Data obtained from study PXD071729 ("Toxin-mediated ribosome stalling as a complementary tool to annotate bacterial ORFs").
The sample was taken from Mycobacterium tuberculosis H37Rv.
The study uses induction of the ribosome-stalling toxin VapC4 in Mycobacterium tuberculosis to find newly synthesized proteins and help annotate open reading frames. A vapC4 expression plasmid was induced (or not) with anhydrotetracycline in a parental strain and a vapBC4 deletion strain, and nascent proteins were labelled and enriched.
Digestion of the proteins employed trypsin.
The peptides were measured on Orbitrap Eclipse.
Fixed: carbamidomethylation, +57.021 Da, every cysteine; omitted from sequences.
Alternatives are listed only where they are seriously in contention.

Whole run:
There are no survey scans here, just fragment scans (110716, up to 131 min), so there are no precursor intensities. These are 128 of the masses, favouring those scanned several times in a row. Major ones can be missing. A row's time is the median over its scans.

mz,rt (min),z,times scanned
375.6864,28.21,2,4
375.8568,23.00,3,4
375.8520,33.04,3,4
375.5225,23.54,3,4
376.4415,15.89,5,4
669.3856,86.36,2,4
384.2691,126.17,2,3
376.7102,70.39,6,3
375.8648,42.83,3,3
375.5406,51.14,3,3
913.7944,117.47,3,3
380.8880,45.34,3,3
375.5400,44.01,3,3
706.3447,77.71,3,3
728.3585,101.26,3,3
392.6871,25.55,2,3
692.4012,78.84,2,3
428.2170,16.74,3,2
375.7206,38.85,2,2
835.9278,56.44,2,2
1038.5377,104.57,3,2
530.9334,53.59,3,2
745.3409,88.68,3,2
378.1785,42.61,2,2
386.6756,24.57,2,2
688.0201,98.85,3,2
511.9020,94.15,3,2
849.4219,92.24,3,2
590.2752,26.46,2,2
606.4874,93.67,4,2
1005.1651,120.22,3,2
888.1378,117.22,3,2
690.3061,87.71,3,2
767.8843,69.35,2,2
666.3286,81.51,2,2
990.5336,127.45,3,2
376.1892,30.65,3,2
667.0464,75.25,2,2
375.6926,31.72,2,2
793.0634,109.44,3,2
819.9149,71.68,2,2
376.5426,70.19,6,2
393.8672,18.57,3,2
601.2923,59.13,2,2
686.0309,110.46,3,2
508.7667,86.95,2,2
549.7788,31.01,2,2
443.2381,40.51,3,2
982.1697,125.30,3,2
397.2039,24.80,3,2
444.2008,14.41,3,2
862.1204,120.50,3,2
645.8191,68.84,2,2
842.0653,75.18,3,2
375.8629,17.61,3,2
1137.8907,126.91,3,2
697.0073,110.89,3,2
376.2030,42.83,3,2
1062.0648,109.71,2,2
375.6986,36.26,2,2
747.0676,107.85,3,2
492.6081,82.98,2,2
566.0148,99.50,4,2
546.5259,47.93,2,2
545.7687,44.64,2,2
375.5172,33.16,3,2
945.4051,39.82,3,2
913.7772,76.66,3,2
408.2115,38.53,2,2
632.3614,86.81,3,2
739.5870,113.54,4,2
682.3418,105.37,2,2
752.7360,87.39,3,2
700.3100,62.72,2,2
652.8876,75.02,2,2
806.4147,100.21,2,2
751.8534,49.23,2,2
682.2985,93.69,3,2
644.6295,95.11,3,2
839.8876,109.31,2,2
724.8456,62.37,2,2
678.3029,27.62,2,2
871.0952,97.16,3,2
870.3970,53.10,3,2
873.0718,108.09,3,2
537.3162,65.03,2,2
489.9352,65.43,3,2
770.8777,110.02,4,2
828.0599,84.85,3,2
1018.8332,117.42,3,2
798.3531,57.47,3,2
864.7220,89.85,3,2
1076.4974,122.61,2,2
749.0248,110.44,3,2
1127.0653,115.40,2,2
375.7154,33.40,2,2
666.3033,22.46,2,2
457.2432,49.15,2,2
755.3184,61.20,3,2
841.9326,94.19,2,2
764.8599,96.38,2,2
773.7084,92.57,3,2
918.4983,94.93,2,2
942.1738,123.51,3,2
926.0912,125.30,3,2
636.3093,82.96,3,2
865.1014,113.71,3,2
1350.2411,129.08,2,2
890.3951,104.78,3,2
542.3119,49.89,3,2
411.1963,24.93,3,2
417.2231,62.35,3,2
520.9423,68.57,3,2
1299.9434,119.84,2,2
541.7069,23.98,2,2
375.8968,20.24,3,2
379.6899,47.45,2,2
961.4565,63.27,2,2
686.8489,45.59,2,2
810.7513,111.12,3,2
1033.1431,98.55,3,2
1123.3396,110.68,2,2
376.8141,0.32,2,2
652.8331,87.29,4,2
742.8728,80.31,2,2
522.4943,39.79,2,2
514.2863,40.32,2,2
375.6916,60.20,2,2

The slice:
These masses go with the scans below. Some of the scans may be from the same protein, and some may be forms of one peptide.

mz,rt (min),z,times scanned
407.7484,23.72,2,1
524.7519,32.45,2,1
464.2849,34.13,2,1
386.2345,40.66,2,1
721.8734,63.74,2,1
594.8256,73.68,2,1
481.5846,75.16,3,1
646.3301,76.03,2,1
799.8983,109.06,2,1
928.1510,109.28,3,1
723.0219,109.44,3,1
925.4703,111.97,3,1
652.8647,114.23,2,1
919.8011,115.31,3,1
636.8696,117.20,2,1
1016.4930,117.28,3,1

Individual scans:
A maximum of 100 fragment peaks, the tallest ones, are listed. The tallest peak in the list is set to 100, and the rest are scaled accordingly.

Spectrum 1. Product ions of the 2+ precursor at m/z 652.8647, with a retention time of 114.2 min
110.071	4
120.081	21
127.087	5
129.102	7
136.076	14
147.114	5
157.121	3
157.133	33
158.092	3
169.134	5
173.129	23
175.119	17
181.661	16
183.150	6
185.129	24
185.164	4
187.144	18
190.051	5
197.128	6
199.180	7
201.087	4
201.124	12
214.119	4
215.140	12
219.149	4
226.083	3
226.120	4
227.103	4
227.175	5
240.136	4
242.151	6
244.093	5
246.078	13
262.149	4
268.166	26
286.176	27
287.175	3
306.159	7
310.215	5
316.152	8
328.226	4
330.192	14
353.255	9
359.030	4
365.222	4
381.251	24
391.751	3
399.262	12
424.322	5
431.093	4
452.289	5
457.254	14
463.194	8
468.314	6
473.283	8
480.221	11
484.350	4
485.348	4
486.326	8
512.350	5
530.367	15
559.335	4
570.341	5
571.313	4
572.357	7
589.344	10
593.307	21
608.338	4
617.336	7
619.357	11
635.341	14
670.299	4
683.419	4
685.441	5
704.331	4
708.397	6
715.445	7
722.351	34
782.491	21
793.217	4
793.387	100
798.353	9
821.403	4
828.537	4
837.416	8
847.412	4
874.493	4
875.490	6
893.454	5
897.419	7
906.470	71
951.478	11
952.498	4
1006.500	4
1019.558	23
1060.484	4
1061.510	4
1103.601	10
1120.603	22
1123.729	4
Candidates, best first:
* ALTLLAELW[Dioxidation]SR, very likely, 90%
Peak annotations: 175.12 is y1, 262.15 is y2, 480.22 is y3, 593.31 is y4, 722.35 is y5, 793.39 is y6, 906.47 is y7, 1019.56 is y8, 1120.60 is y9, 185.13 is b2, 286.18 is b3, 399.26 is b4, 512.35 is b5, 158.09 is y1-NH3, 463.19 is y3-NH3, 704.33 is y5-H2O, 608.34 is y10-H2O++, 268.17 is b3-H2O, 381.25 is b4-H2O, 157.13 is a2, 484.35 is a5, 187.14 is int LT-CO, 197.13 is int LT-H2O, 199.18 is int LL-CO, 201.09 is int AE, 215.14 is int LT, 227.18 is int LL, 310.22 is int LTL-H2O, 328.23 is int LTL

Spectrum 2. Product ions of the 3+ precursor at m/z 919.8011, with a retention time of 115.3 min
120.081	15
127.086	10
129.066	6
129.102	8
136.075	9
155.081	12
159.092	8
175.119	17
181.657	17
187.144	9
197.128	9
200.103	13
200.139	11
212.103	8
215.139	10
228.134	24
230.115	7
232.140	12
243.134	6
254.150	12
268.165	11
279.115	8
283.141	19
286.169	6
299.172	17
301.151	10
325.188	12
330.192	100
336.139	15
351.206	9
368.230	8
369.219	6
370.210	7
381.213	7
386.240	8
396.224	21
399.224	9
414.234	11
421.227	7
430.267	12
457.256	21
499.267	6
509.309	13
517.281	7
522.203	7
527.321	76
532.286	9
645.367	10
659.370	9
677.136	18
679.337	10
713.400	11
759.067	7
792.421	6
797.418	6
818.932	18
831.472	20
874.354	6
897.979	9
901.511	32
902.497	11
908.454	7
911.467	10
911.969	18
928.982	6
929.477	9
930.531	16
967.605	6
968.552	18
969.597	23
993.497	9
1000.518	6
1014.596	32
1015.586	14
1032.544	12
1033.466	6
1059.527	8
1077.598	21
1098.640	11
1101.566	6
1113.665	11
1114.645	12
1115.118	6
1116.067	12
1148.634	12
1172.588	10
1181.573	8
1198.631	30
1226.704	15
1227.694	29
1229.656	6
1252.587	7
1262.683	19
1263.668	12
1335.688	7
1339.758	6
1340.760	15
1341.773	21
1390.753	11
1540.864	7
Candidates, best first:
* AGATLINMEFVQFHPTGMVWPPSVK, near certain, 99%
Peak annotations: 430.27 is y4, 713.40 is y6, 1000.52 is y9, 1101.57 is y10, 1198.63 is y11, 1335.69 is y12, 928.98 is y16++, 993.50 is y17++, 1172.59 is y20++, 129.07 is b2, 200.10 is b3, 301.15 is b4, 414.23 is b5, 527.32 is b6, 129.10 is y1-H2O, 283.14 is b4-H2O, 396.22 is b5-H2O, 509.31 is b6-H2O, 386.24 is a5, 212.10 is int GAT-H2O, 230.12 is int GAT, 381.21 is int PPSV, 522.20 is int NMEF, 120.08 is Imm-F, 159.09 is Imm-W, 929.48 is y16++ M+1
Likely also present: MFGIQNAFVSVLAQGTR/2 at m/z 919.98, with 175.12 is y1, 279.12 is b2, 336.14 is b3, 532.29 is y5, 645.37 is y6, 831.47 is y8, 1262.68 is y12, 1390.75 is y13

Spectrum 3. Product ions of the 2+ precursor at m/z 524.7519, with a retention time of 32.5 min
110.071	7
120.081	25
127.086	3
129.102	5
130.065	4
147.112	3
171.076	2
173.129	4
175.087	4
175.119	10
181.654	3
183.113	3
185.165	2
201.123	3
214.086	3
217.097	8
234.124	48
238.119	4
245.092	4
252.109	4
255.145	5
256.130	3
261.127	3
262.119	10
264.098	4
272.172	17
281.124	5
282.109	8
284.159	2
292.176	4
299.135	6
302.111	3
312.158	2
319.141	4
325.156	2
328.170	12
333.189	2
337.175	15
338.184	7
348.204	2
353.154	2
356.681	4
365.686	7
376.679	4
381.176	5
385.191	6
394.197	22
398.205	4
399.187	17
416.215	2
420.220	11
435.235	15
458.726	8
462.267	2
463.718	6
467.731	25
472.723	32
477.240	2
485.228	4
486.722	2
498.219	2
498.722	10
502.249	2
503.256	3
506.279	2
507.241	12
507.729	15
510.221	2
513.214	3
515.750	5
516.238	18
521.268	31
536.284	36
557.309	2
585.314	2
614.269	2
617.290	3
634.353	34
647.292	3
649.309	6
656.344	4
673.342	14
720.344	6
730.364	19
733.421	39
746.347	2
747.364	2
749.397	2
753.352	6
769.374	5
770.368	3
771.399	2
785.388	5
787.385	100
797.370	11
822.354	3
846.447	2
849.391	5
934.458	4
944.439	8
Candidates, best first:
* NFGGHTYPR, near certain, 99%
Peak annotations: 175.12 is y1, 272.17 is y2, 435.24 is y3, 536.28 is y4, 673.34 is y5, 337.18 is y5++, 730.36 is y6, 365.69 is y6++, 787.39 is y7, 394.20 is y7++, 934.46 is y8, 467.73 is y8++, 262.12 is b2, 319.14 is b3, 614.27 is b6, 255.15 is y2-NH3, 328.17 is y5-H2O++, 356.68 is y6-H2O++, 769.37 is y7-H2O, 385.19 is y7-H2O++, 458.73 is y8-H2O++, 245.09 is b2-NH3, 302.11 is b3-NH3, 234.12 is a2, 515.75 is prec-H2O++, 516.24 is prec-NH3++, 252.11 is int GGH, 110.07 is Imm-H, 120.08 is Imm-F

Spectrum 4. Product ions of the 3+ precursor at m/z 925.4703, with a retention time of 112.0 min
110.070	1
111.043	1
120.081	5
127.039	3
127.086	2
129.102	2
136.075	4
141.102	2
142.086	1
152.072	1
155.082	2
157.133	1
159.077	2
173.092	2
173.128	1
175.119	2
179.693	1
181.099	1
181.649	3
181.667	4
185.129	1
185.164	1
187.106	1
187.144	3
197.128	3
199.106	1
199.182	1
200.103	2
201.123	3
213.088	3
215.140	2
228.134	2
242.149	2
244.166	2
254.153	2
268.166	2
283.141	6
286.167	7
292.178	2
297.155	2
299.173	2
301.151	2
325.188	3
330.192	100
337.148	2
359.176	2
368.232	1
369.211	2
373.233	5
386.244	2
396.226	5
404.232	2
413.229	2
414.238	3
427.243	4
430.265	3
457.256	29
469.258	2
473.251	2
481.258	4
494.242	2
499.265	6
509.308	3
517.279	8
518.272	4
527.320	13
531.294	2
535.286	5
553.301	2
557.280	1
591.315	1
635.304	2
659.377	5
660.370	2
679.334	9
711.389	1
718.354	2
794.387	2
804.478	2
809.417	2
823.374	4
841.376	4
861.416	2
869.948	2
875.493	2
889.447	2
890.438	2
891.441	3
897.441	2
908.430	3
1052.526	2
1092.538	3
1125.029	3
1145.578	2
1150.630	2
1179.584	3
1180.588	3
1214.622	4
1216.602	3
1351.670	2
Candidates, best first:
* AGATLINMEFVQFHPTGM[Oxidation]VWPPSVK via the M+1 peak, likely, 80%
* AGATLINMEFVQFHPTGMVW[Oxidation]PPSVK via the M+1 peak, long shot, 10%
Peak annotations (top candidate): 430.27 is y4, 1214.62 is y11, 1351.67 is y12, 1180.59 is y20++, 200.10 is b3, 301.15 is b4, 414.24 is b5, 527.32 is b6, 129.10 is y1-H2O, 1150.63 is y11-CH4SO, 283.14 is b4-H2O, 396.23 is b5-H2O, 509.31 is b6-H2O, 110.07 is Imm-H, 120.08 is Imm-F

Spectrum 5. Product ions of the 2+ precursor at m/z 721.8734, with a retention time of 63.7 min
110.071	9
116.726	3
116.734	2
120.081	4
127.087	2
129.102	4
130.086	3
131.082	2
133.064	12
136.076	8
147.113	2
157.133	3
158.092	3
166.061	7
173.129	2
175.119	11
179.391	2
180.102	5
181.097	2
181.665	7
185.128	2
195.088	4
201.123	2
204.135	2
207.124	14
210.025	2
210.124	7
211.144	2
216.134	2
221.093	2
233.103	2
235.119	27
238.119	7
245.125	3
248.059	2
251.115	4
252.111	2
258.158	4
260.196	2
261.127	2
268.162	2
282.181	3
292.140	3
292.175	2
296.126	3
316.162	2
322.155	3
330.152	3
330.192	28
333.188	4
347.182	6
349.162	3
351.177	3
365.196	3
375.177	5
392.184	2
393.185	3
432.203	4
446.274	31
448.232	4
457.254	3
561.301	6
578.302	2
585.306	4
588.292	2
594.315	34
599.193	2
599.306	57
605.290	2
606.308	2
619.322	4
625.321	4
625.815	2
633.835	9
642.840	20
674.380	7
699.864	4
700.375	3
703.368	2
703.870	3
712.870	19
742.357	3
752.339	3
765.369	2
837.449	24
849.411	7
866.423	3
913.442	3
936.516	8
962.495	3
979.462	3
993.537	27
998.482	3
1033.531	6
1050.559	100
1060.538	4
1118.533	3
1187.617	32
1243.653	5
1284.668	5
Candidates, best first:
* GTPHGGVYLDIASR, near certain, 99%
Peak annotations: 175.12 is y1, 333.19 is y3, 446.27 is y4, 561.30 is y5, 674.38 is y6, 837.45 is y7, 936.52 is y8, 993.54 is y9, 1050.56 is y10, 1187.62 is y11, 594.32 is y11++, 1284.67 is y12, 642.84 is y12++, 393.19 is b4, 606.31 is b7, 158.09 is y1-NH3, 245.13 is y2-NH3, 316.16 is y3-NH3, 1033.53 is y10-NH3, 585.31 is y11-H2O++, 633.84 is y12-H2O++, 238.12 is b3-H2O, 375.18 is b4-H2O, 432.20 is b5-H2O, 588.29 is b7-H2O, 979.46 is b10-H2O, 625.82 is b13-H2O++, 131.08 is a2, 365.20 is a4, 578.30 is a7, 712.87 is prec-H2O++, 157.13 is int IA-CO, 185.13 is int IA, 195.09 is int HG, 207.12 is int PH-CO, 235.12 is int PH, 252.11 is int HGG, 292.14 is int PHG, 349.16 is int PHGG, 351.18 is int HGGV, 392.18 is int YLD, 448.23 is int PHGGV, 110.07 is Imm-H, 136.08 is Imm-Y

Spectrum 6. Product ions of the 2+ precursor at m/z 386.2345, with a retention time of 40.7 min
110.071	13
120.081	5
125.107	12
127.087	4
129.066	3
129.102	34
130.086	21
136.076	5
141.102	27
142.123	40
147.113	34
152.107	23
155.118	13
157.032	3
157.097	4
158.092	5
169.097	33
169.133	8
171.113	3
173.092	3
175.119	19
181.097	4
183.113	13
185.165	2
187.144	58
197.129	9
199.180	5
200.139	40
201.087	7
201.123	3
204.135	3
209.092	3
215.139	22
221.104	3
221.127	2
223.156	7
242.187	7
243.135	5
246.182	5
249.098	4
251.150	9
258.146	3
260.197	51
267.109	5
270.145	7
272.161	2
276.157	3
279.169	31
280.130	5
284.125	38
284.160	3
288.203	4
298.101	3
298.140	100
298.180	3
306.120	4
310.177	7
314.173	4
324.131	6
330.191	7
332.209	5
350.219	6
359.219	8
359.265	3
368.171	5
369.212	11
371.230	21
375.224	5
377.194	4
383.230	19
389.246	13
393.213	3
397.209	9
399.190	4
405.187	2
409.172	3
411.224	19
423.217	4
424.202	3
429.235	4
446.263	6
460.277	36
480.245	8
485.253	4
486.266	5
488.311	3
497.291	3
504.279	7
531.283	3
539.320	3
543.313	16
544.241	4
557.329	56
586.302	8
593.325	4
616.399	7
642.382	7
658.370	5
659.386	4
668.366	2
Candidates, best first:
* LTPAEIK, near certain, 99%
Peak annotations: 147.11 is y1, 260.20 is y2, 460.28 is y4, 557.33 is y5, 279.17 is y5++, 215.14 is b2, 383.23 is b4, 129.10 is y1-H2O, 130.09 is y1-NH3, 242.19 is y2-H2O, 371.23 is y3-H2O, 539.32 is y5-H2O, 197.13 is b2-H2O, 187.14 is a2, 270.15 is int TPA, 280.13 is int PAE-H2O, 298.14 is int PAE, 314.17 is int AEI, 399.19 is int TPAE, 411.22 is int PAEI

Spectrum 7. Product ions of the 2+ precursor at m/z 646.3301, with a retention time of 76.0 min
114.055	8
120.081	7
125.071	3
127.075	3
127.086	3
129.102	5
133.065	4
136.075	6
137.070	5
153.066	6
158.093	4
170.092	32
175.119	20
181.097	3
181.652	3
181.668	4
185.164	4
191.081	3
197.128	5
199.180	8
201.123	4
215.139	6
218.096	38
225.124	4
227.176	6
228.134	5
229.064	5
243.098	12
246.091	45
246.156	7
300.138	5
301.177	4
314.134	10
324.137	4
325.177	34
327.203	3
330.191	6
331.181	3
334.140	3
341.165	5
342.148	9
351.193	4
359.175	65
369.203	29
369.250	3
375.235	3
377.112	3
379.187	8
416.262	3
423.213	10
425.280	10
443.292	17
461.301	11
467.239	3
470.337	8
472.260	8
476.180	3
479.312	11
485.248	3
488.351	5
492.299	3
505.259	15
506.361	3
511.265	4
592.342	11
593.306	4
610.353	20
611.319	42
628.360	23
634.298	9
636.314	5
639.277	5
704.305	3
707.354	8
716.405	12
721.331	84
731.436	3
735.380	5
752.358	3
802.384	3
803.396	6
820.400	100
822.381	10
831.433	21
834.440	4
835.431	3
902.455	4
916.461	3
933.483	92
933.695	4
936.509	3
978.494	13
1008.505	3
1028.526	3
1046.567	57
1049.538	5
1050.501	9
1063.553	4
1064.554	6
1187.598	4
Candidates, best first:
* NMLLVSECVAR, near certain, 99%
Peak annotations: 175.12 is y1, 246.16 is y2, 505.26 is y4, 634.30 is y5, 721.33 is y6, 820.40 is y7, 933.48 is y8, 1046.57 is y9, 246.09 is b2, 359.18 is b3, 472.26 is b4, 158.09 is y1-NH3, 704.31 is y6-NH3, 802.38 is y7-H2O, 916.46 is y8-NH3, 229.06 is b2-NH3, 341.17 is b3-H2O, 342.15 is b3-NH3, 218.10 is a2, 331.18 is a3, 199.18 is int LL-CO, 227.18 is int LL, 377.11 is int SEC, 476.18 is int VSEC

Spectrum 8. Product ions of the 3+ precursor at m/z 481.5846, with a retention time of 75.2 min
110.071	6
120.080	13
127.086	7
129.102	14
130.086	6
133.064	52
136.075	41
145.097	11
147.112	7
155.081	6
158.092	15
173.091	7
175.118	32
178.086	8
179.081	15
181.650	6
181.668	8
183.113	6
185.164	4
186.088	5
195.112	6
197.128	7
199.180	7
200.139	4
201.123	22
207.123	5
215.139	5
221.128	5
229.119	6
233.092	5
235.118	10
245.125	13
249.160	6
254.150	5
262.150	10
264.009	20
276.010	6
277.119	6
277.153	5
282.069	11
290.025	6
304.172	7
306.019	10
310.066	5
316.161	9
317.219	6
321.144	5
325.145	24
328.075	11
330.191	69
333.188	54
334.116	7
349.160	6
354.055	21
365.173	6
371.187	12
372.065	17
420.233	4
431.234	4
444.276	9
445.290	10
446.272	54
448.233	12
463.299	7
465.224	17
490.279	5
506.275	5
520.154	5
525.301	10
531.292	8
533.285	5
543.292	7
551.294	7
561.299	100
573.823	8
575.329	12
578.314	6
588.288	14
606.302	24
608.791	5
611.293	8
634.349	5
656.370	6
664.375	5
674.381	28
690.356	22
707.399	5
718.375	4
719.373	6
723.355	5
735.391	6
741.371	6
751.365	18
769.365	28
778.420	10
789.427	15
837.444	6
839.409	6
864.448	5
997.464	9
The same neutral mass as scan 5, in a different charge state, but 11 min later. The peaks in common include scan 5's b7, y1, y3, y4, y5, y6 and y7.
Candidates, best first:
* GTPHGGVYLDIASR, near certain, 99%
Peak annotations: 175.12 is y1, 262.15 is y2, 333.19 is y3, 446.27 is y4, 561.30 is y5, 674.38 is y6, 837.44 is y7, 606.30 is b7, 769.37 is b8, 997.46 is b10, 158.09 is y1-NH3, 245.13 is y2-NH3, 316.16 is y3-NH3, 543.29 is y5-H2O, 656.37 is y6-H2O, 588.29 is b7-H2O, 741.37 is a8, 349.16 is int PHGG, 448.23 is int PHGGV, 611.29 is int PHGGVY, 110.07 is Imm-H, 136.08 is Imm-Y

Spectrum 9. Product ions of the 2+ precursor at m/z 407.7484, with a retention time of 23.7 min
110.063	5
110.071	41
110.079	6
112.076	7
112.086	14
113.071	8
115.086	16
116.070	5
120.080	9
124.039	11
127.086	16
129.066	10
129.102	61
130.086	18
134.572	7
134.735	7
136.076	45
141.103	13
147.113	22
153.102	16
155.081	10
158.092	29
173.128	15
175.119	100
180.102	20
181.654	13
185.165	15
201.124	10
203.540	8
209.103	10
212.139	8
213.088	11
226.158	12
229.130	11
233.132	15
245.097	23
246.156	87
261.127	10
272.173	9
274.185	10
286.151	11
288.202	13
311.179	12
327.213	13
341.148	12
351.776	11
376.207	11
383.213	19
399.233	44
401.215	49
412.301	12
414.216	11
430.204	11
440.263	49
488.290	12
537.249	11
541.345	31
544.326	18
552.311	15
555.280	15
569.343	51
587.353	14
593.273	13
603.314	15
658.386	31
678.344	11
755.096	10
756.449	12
Candidates, best first:
* RAVIEAR, very likely, 95%
Peak annotations: 175.12 is y1, 246.16 is y2, 488.29 is y4, 587.35 is y5, 658.39 is y6, 327.21 is b3, 569.34 is b5, 158.09 is y1-NH3, 229.13 is y2-NH3, 212.14 is b4-NH3++, 552.31 is b5-NH3, 541.35 is a5, 399.23 is prec-NH3++, 112.09 is Imm-R-NH3

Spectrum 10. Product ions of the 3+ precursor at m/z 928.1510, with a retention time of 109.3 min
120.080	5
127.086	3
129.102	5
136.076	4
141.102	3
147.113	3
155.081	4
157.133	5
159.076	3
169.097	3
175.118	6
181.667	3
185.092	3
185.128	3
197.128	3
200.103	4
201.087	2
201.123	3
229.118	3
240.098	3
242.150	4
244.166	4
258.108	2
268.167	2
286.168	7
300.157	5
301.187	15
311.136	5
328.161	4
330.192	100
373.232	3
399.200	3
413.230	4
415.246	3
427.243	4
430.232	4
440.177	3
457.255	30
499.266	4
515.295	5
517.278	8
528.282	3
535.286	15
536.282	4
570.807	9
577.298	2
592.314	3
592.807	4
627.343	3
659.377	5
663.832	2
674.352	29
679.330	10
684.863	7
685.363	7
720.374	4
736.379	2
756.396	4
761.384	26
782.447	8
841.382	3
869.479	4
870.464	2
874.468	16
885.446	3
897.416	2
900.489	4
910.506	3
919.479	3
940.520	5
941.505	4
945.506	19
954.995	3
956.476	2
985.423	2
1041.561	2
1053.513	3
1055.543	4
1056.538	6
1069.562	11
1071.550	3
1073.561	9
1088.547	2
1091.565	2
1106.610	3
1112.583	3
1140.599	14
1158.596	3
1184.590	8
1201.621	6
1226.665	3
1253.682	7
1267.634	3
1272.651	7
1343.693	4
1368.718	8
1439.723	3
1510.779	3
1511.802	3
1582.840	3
Candidates, best first:
* ALSSRPAVSAEAIDAAAQQALSPFEGPK, near certain, 99%
Peak annotations: 147.11 is y1, 244.17 is y2, 301.19 is y3, 430.23 is y4, 577.30 is y5, 674.35 is y6, 761.38 is y7, 874.47 is y8, 945.51 is y9, 1073.56 is y10, 1201.62 is y11, 1272.65 is y12, 1343.69 is y13, 185.13 is b2, 515.30 is b5, 782.45 is b8, 869.48 is b9, 940.52 is b10, 1069.56 is b11, 535.29 is b11++, 1140.60 is b12, 570.81 is b12++, 1253.68 is b13, 627.34 is b13++, 1368.72 is b14, 684.86 is b14++, 720.37 is b15++, 1510.78 is b16, 919.48 is b19++, 955.00 is b20++, 129.10 is y1-H2O, 1055.54 is y10-H2O, 1056.54 is y10-NH3, 528.28 is y10-H2O++, 1184.59 is y11-NH3, 592.31 is y11-H2O++, 592.81 is y11-NH3++, 663.83 is y13-NH3++, 157.13 is a2, 127.09 is int GP-CO, 141.10 is int PA-CO, 155.08 is int GP, 159.08 is int SA, 169.10 is int PA, 185.09 is int SP, 200.10 is int AQ, 201.09 is int AE, 201.12 is int LS, 229.12 is int ID, 258.11 is int DAA, 268.17 is int PAV, 300.16 is int AID, 328.16 is int AQQ, 399.20 is int AAQQ, 120.08 is Imm-F, 685.36 is b14++ M+1

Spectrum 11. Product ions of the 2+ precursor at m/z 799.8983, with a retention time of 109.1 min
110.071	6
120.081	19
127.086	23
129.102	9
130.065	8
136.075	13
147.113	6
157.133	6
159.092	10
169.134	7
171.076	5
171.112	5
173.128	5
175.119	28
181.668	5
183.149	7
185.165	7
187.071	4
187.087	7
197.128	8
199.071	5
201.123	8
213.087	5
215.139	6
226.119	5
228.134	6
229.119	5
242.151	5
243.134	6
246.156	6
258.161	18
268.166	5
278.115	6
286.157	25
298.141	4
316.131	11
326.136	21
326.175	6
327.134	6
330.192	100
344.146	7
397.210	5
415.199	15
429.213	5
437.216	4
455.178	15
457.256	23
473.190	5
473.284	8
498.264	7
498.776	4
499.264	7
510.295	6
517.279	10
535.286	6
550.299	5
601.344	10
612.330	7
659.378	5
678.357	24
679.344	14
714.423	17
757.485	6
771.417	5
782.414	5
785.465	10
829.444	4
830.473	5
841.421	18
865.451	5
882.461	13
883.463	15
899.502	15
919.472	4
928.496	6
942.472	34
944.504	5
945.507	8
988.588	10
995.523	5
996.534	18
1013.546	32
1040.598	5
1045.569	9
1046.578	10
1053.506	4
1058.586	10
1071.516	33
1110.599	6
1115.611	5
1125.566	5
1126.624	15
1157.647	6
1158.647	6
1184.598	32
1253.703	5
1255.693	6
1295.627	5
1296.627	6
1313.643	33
Candidates, best first:
* VWELETYGALFDR, near certain, 99%
Peak annotations: 175.12 is y1, 437.22 is y3, 550.30 is y4, 678.36 is y6, 841.42 is y7, 942.47 is y8, 1071.52 is y9, 1184.60 is y10, 1313.64 is y11, 286.16 is b2, 415.20 is b3, 1053.51 is y9-H2O, 1295.63 is y11-H2O, 1296.63 is y11-NH3, 258.16 is a2, 242.15 is int GAL, 429.21 is int WEL, 120.08 is Imm-F, 136.08 is Imm-Y, 159.09 is Imm-W

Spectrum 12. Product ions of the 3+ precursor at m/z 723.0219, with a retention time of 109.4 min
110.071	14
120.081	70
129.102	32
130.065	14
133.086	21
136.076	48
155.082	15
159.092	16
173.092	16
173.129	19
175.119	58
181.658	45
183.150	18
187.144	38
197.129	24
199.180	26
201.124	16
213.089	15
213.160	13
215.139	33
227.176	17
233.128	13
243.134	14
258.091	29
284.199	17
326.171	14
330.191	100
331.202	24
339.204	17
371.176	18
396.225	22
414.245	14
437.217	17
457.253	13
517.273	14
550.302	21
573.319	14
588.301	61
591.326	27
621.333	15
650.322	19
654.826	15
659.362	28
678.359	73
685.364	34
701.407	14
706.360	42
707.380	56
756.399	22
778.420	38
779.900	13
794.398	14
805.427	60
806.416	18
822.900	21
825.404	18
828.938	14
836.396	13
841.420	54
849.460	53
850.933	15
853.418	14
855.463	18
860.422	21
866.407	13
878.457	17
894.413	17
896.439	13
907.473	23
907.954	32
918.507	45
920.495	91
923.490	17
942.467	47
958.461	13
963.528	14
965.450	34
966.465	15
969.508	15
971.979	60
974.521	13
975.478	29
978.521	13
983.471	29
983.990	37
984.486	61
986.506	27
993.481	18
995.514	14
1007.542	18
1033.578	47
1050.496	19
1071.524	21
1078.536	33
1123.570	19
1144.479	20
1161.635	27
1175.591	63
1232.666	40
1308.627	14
Against scan 11, this peptide measures about 568.26 Da heavier. The peaks in common include that scan's y1, y3, y4, y6, y7, y8 and y9. Shifted by that mass: scan 11's b3 to 983.47 (b8 here).
Candidates, best first:
* EAPDRVWELETYGALFDR, near certain, 99%
Peak annotations: 175.12 is y1, 437.22 is y3, 550.30 is y4, 621.33 is y5, 678.36 is y6, 841.42 is y7, 942.47 is y8, 1071.52 is y9, 983.99 is y16++, 983.47 is b8, 975.48 is y16-NH3++, 650.32 is b6-H2O, 836.40 is b7-H2O, 965.45 is b8-H2O, 1078.54 is b9-H2O, 1308.63 is b11-H2O, 654.83 is b11-H2O++, 173.09 is a2, 120.08 is Imm-F, 136.08 is Imm-Y, 159.09 is Imm-W, 984.49 is y16++ M+1
Likely also present: LLGAGITSDAFHMVAPAADGVR/3 at m/z 723.71, with 227.18 is b2, 284.20 is b3, 517.27 is y5, 685.36 is y7, 756.40 is y8, 986.51 is y10, 1123.57 is y11

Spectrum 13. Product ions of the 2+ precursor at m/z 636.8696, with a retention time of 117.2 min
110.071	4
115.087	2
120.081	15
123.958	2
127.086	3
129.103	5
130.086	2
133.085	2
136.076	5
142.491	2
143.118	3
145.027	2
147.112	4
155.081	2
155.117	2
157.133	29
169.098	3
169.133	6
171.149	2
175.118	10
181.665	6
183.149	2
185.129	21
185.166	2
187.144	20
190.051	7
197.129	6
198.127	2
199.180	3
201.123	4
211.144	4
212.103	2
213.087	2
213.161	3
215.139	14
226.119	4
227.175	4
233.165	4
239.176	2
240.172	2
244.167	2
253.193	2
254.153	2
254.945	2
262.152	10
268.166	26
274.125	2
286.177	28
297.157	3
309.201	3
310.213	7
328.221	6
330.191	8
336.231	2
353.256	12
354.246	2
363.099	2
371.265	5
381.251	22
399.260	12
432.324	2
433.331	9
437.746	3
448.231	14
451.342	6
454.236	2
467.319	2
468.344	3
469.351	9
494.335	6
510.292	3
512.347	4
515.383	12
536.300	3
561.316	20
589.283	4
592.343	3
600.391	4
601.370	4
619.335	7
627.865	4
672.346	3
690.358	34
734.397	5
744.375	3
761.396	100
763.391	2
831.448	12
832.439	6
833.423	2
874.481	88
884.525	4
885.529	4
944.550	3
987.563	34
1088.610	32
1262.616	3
Compared with scan 1, the neutral mass is about 31.99 Da lighter. The peaks in common include that scan's b2, b3, b4, b5, y1 and y2. Shifted by that mass: that scan's y3 to 448.23, y4 to 561.32, y5 to 690.36, y6 to 761.40, y7 to 874.48.
Candidates, best first:
* ALTLLAELWSR, near certain, 99%
Peak annotations: 175.12 is y1, 262.15 is y2, 448.23 is y3, 561.32 is y4, 690.36 is y5, 761.40 is y6, 874.48 is y7, 437.75 is y7++, 987.56 is y8, 1088.61 is y9, 185.13 is b2, 286.18 is b3, 399.26 is b4, 512.35 is b5, 672.35 is y5-H2O, 744.38 is y6-NH3, 536.30 is y9-NH3++, 592.34 is y10-H2O++, 268.17 is b3-H2O, 381.25 is b4-H2O, 494.34 is b5-H2O, 157.13 is a2, 371.27 is a4, 627.87 is prec-H2O++, 187.14 is int LT-CO, 197.13 is int LT-H2O, 199.18 is int LL-CO, 215.14 is int LT, 227.18 is int LL, 310.21 is int LTL-H2O, 328.22 is int LTL

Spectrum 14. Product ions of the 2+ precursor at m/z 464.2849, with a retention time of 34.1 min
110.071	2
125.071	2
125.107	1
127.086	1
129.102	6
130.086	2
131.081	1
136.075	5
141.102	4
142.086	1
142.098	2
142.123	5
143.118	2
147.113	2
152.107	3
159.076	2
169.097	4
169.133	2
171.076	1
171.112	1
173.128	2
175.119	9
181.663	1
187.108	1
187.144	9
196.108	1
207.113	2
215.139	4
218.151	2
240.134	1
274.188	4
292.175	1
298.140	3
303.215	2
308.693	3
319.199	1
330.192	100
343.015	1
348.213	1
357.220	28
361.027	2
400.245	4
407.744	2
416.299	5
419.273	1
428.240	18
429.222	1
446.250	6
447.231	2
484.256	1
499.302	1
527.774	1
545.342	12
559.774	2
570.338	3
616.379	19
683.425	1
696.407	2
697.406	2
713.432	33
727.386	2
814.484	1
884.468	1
Compared with scan 6, this peptide measures about 156.10 Da heavier. Recurring here: that scan's b2. Shifted by that mass, divided by the ion's charge: that scan's y1 to 303.22 (y2 here), y2 to 416.30 (y3 here), y4 to 616.38 (y5 here), y5 to 713.43 (y6 here), y5++ to 357.22 (y6++ here).
Candidates, best first:
* LTPAEIKR, near certain, 99%
Peak annotations: 175.12 is y1, 303.22 is y2, 416.30 is y3, 545.34 is y4, 616.38 is y5, 308.69 is y5++, 713.43 is y6, 357.22 is y6++, 814.48 is y7, 407.74 is y7++, 215.14 is b2, 696.41 is y6-NH3, 348.21 is y6-H2O++, 187.14 is a2, 298.14 is int PAE

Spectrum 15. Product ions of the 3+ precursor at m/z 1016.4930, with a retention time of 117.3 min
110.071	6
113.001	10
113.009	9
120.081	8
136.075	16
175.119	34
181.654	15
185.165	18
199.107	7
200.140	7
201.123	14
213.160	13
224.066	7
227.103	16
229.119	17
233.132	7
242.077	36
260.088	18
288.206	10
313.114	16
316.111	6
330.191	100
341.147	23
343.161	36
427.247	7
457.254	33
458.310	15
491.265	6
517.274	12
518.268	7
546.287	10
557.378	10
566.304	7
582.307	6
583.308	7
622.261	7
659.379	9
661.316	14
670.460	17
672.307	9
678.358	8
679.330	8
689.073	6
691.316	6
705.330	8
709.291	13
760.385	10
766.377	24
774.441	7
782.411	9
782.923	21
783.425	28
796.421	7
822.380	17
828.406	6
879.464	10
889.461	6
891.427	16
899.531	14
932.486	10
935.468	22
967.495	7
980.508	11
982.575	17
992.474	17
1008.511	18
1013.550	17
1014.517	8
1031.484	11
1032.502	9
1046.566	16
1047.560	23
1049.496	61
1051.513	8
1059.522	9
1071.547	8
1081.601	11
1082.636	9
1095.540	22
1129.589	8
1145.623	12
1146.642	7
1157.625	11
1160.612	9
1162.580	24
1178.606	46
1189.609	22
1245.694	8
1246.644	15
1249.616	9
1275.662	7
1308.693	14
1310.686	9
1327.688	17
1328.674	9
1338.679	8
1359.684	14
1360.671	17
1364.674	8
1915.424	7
Candidates, best first:
* DGSAPENPYALHMDLQYVM[Oxidation]NDLVGIIR, very likely, 90%
Peak annotations: 175.12 is y1, 288.21 is y2, 458.31 is y4, 557.38 is y5, 670.46 is y6, 899.53 is y8, 1046.57 is y9, 1308.69 is y11, 260.09 is b3, 982.58 is y9-CH4SO, 889.46 is y15-H2O++, 1014.52 is y17-H2O++, 242.08 is b3-H2O, 313.11 is b4-H2O, 110.07 is Imm-H, 136.08 is Imm-Y

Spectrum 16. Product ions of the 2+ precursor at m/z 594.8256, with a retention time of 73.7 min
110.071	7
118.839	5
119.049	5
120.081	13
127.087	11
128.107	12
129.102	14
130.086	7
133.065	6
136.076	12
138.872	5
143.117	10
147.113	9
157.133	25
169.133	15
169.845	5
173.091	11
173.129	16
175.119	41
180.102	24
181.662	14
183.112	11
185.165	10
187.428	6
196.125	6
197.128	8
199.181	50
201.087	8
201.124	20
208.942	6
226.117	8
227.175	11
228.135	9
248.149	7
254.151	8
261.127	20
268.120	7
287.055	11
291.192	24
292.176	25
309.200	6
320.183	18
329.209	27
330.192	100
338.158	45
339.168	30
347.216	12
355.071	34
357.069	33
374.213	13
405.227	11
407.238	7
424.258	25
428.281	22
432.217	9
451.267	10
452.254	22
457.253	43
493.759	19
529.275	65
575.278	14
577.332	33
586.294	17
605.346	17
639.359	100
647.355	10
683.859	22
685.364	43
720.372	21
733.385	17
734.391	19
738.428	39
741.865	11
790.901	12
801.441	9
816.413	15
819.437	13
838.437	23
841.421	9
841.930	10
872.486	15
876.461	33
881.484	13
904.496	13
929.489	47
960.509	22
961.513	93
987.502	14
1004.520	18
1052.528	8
Candidates, best first:
* AIQGVDSIVMR, very likely, 90%
Peak annotations: 175.12 is y1, 405.23 is y3, 605.35 is y5, 720.37 is y6, 819.44 is y7, 876.46 is y8, 1004.52 is y9, 987.50 is y9-NH3, 493.76 is y9-H2O++, 451.27 is b5-H2O, 452.25 is b5-NH3, 157.13 is a2
Likely also present: LM[Oxidation]LMVEPGAGR/2 at m/z 595.31, with 261.13 is b2, 374.21 is b3, 457.25 is y5, 586.29 is y6, 685.36 is y7, 929.49 is y9

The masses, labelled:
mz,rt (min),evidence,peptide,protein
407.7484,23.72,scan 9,RAVIEAR,Probable succinate dehydrogenase [iron-sulfur subunit] (Succinic dehydrogenase) (O53670)
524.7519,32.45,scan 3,NFGGHTYPR,Probable succinate dehydrogenase [iron-sulfur subunit] (Succinic dehydrogenase) (O53670)
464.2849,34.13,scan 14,LTPAEIKR,Probable succinate dehydrogenase [iron-sulfur subunit] (Succinic dehydrogenase) (O53670)
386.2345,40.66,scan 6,LTPAEIK,Probable succinate dehydrogenase [iron-sulfur subunit] (Succinic dehydrogenase) (O53670)
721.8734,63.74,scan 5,GTPHGGVYLDIASR,Probable succinate dehydrogenase [iron-sulfur subunit] (Succinic dehydrogenase) (O53670)
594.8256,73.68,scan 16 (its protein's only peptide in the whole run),AIQGVDSIVMR,lprC (rests on one peptide)
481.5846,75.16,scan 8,GTPHGGVYLDIASR,Probable succinate dehydrogenase [iron-sulfur subunit] (Succinic dehydrogenase) (O53670)
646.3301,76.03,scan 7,NMLLVSECVAR,Probable succinate dehydrogenase [iron-sulfur subunit] (Succinic dehydrogenase) (O53670)
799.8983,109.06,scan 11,VWELETYGALFDR,Probable succinate dehydrogenase [iron-sulfur subunit] (Succinic dehydrogenase) (O53670)
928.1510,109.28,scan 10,ALSSRPAVSAEAIDAAAQQALSPFEGPK,Probable succinate dehydrogenase [iron-sulfur subunit] (Succinic dehydrogenase) (O53670)
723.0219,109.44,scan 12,EAPDRVWELETYGALFDR,Probable succinate dehydrogenase [iron-sulfur subunit] (Succinic dehydrogenase) (O53670)
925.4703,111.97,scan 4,AGATLINMEFVQFHPTGM[Oxidation]VWPPSVK via the M+1 peak (site uncertain),Probable succinate dehydrogenase [iron-sulfur subunit] (Succinic dehydrogenase) (O53670)
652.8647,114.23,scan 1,ALTLLAELW[Dioxidation]SR,Probable succinate dehydrogenase [iron-sulfur subunit] (Succinic dehydrogenase) (O53670)
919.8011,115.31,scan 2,AGATLINMEFVQFHPTGMVWPPSVK,Probable succinate dehydrogenase [iron-sulfur subunit] (Succinic dehydrogenase) (O53670)
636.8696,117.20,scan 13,ALTLLAELWSR,Probable succinate dehydrogenase [iron-sulfur subunit] (Succinic dehydrogenase) (O53670)
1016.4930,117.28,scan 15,DGSAPENPYALHMDLQYVM[Oxidation]NDLVGIIR,Probable succinate dehydrogenase [iron-sulfur subunit] (Succinic dehydrogenase) (O53670)

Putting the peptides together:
- Scans 1, 2, 3, 4, 5, 6, 7, 8, 9, 10, 11, 12, 13, 14 and 15: 12 peptides of Probable succinate dehydrogenase [iron-sulfur subunit] (Succinic dehydrogenase) (Rv0248c, O53670). These scans cover residues 22-28, 93-110, 120-128, 236-260, 338-359, 449-503, 511-521 and 545-555 of its 646 residues.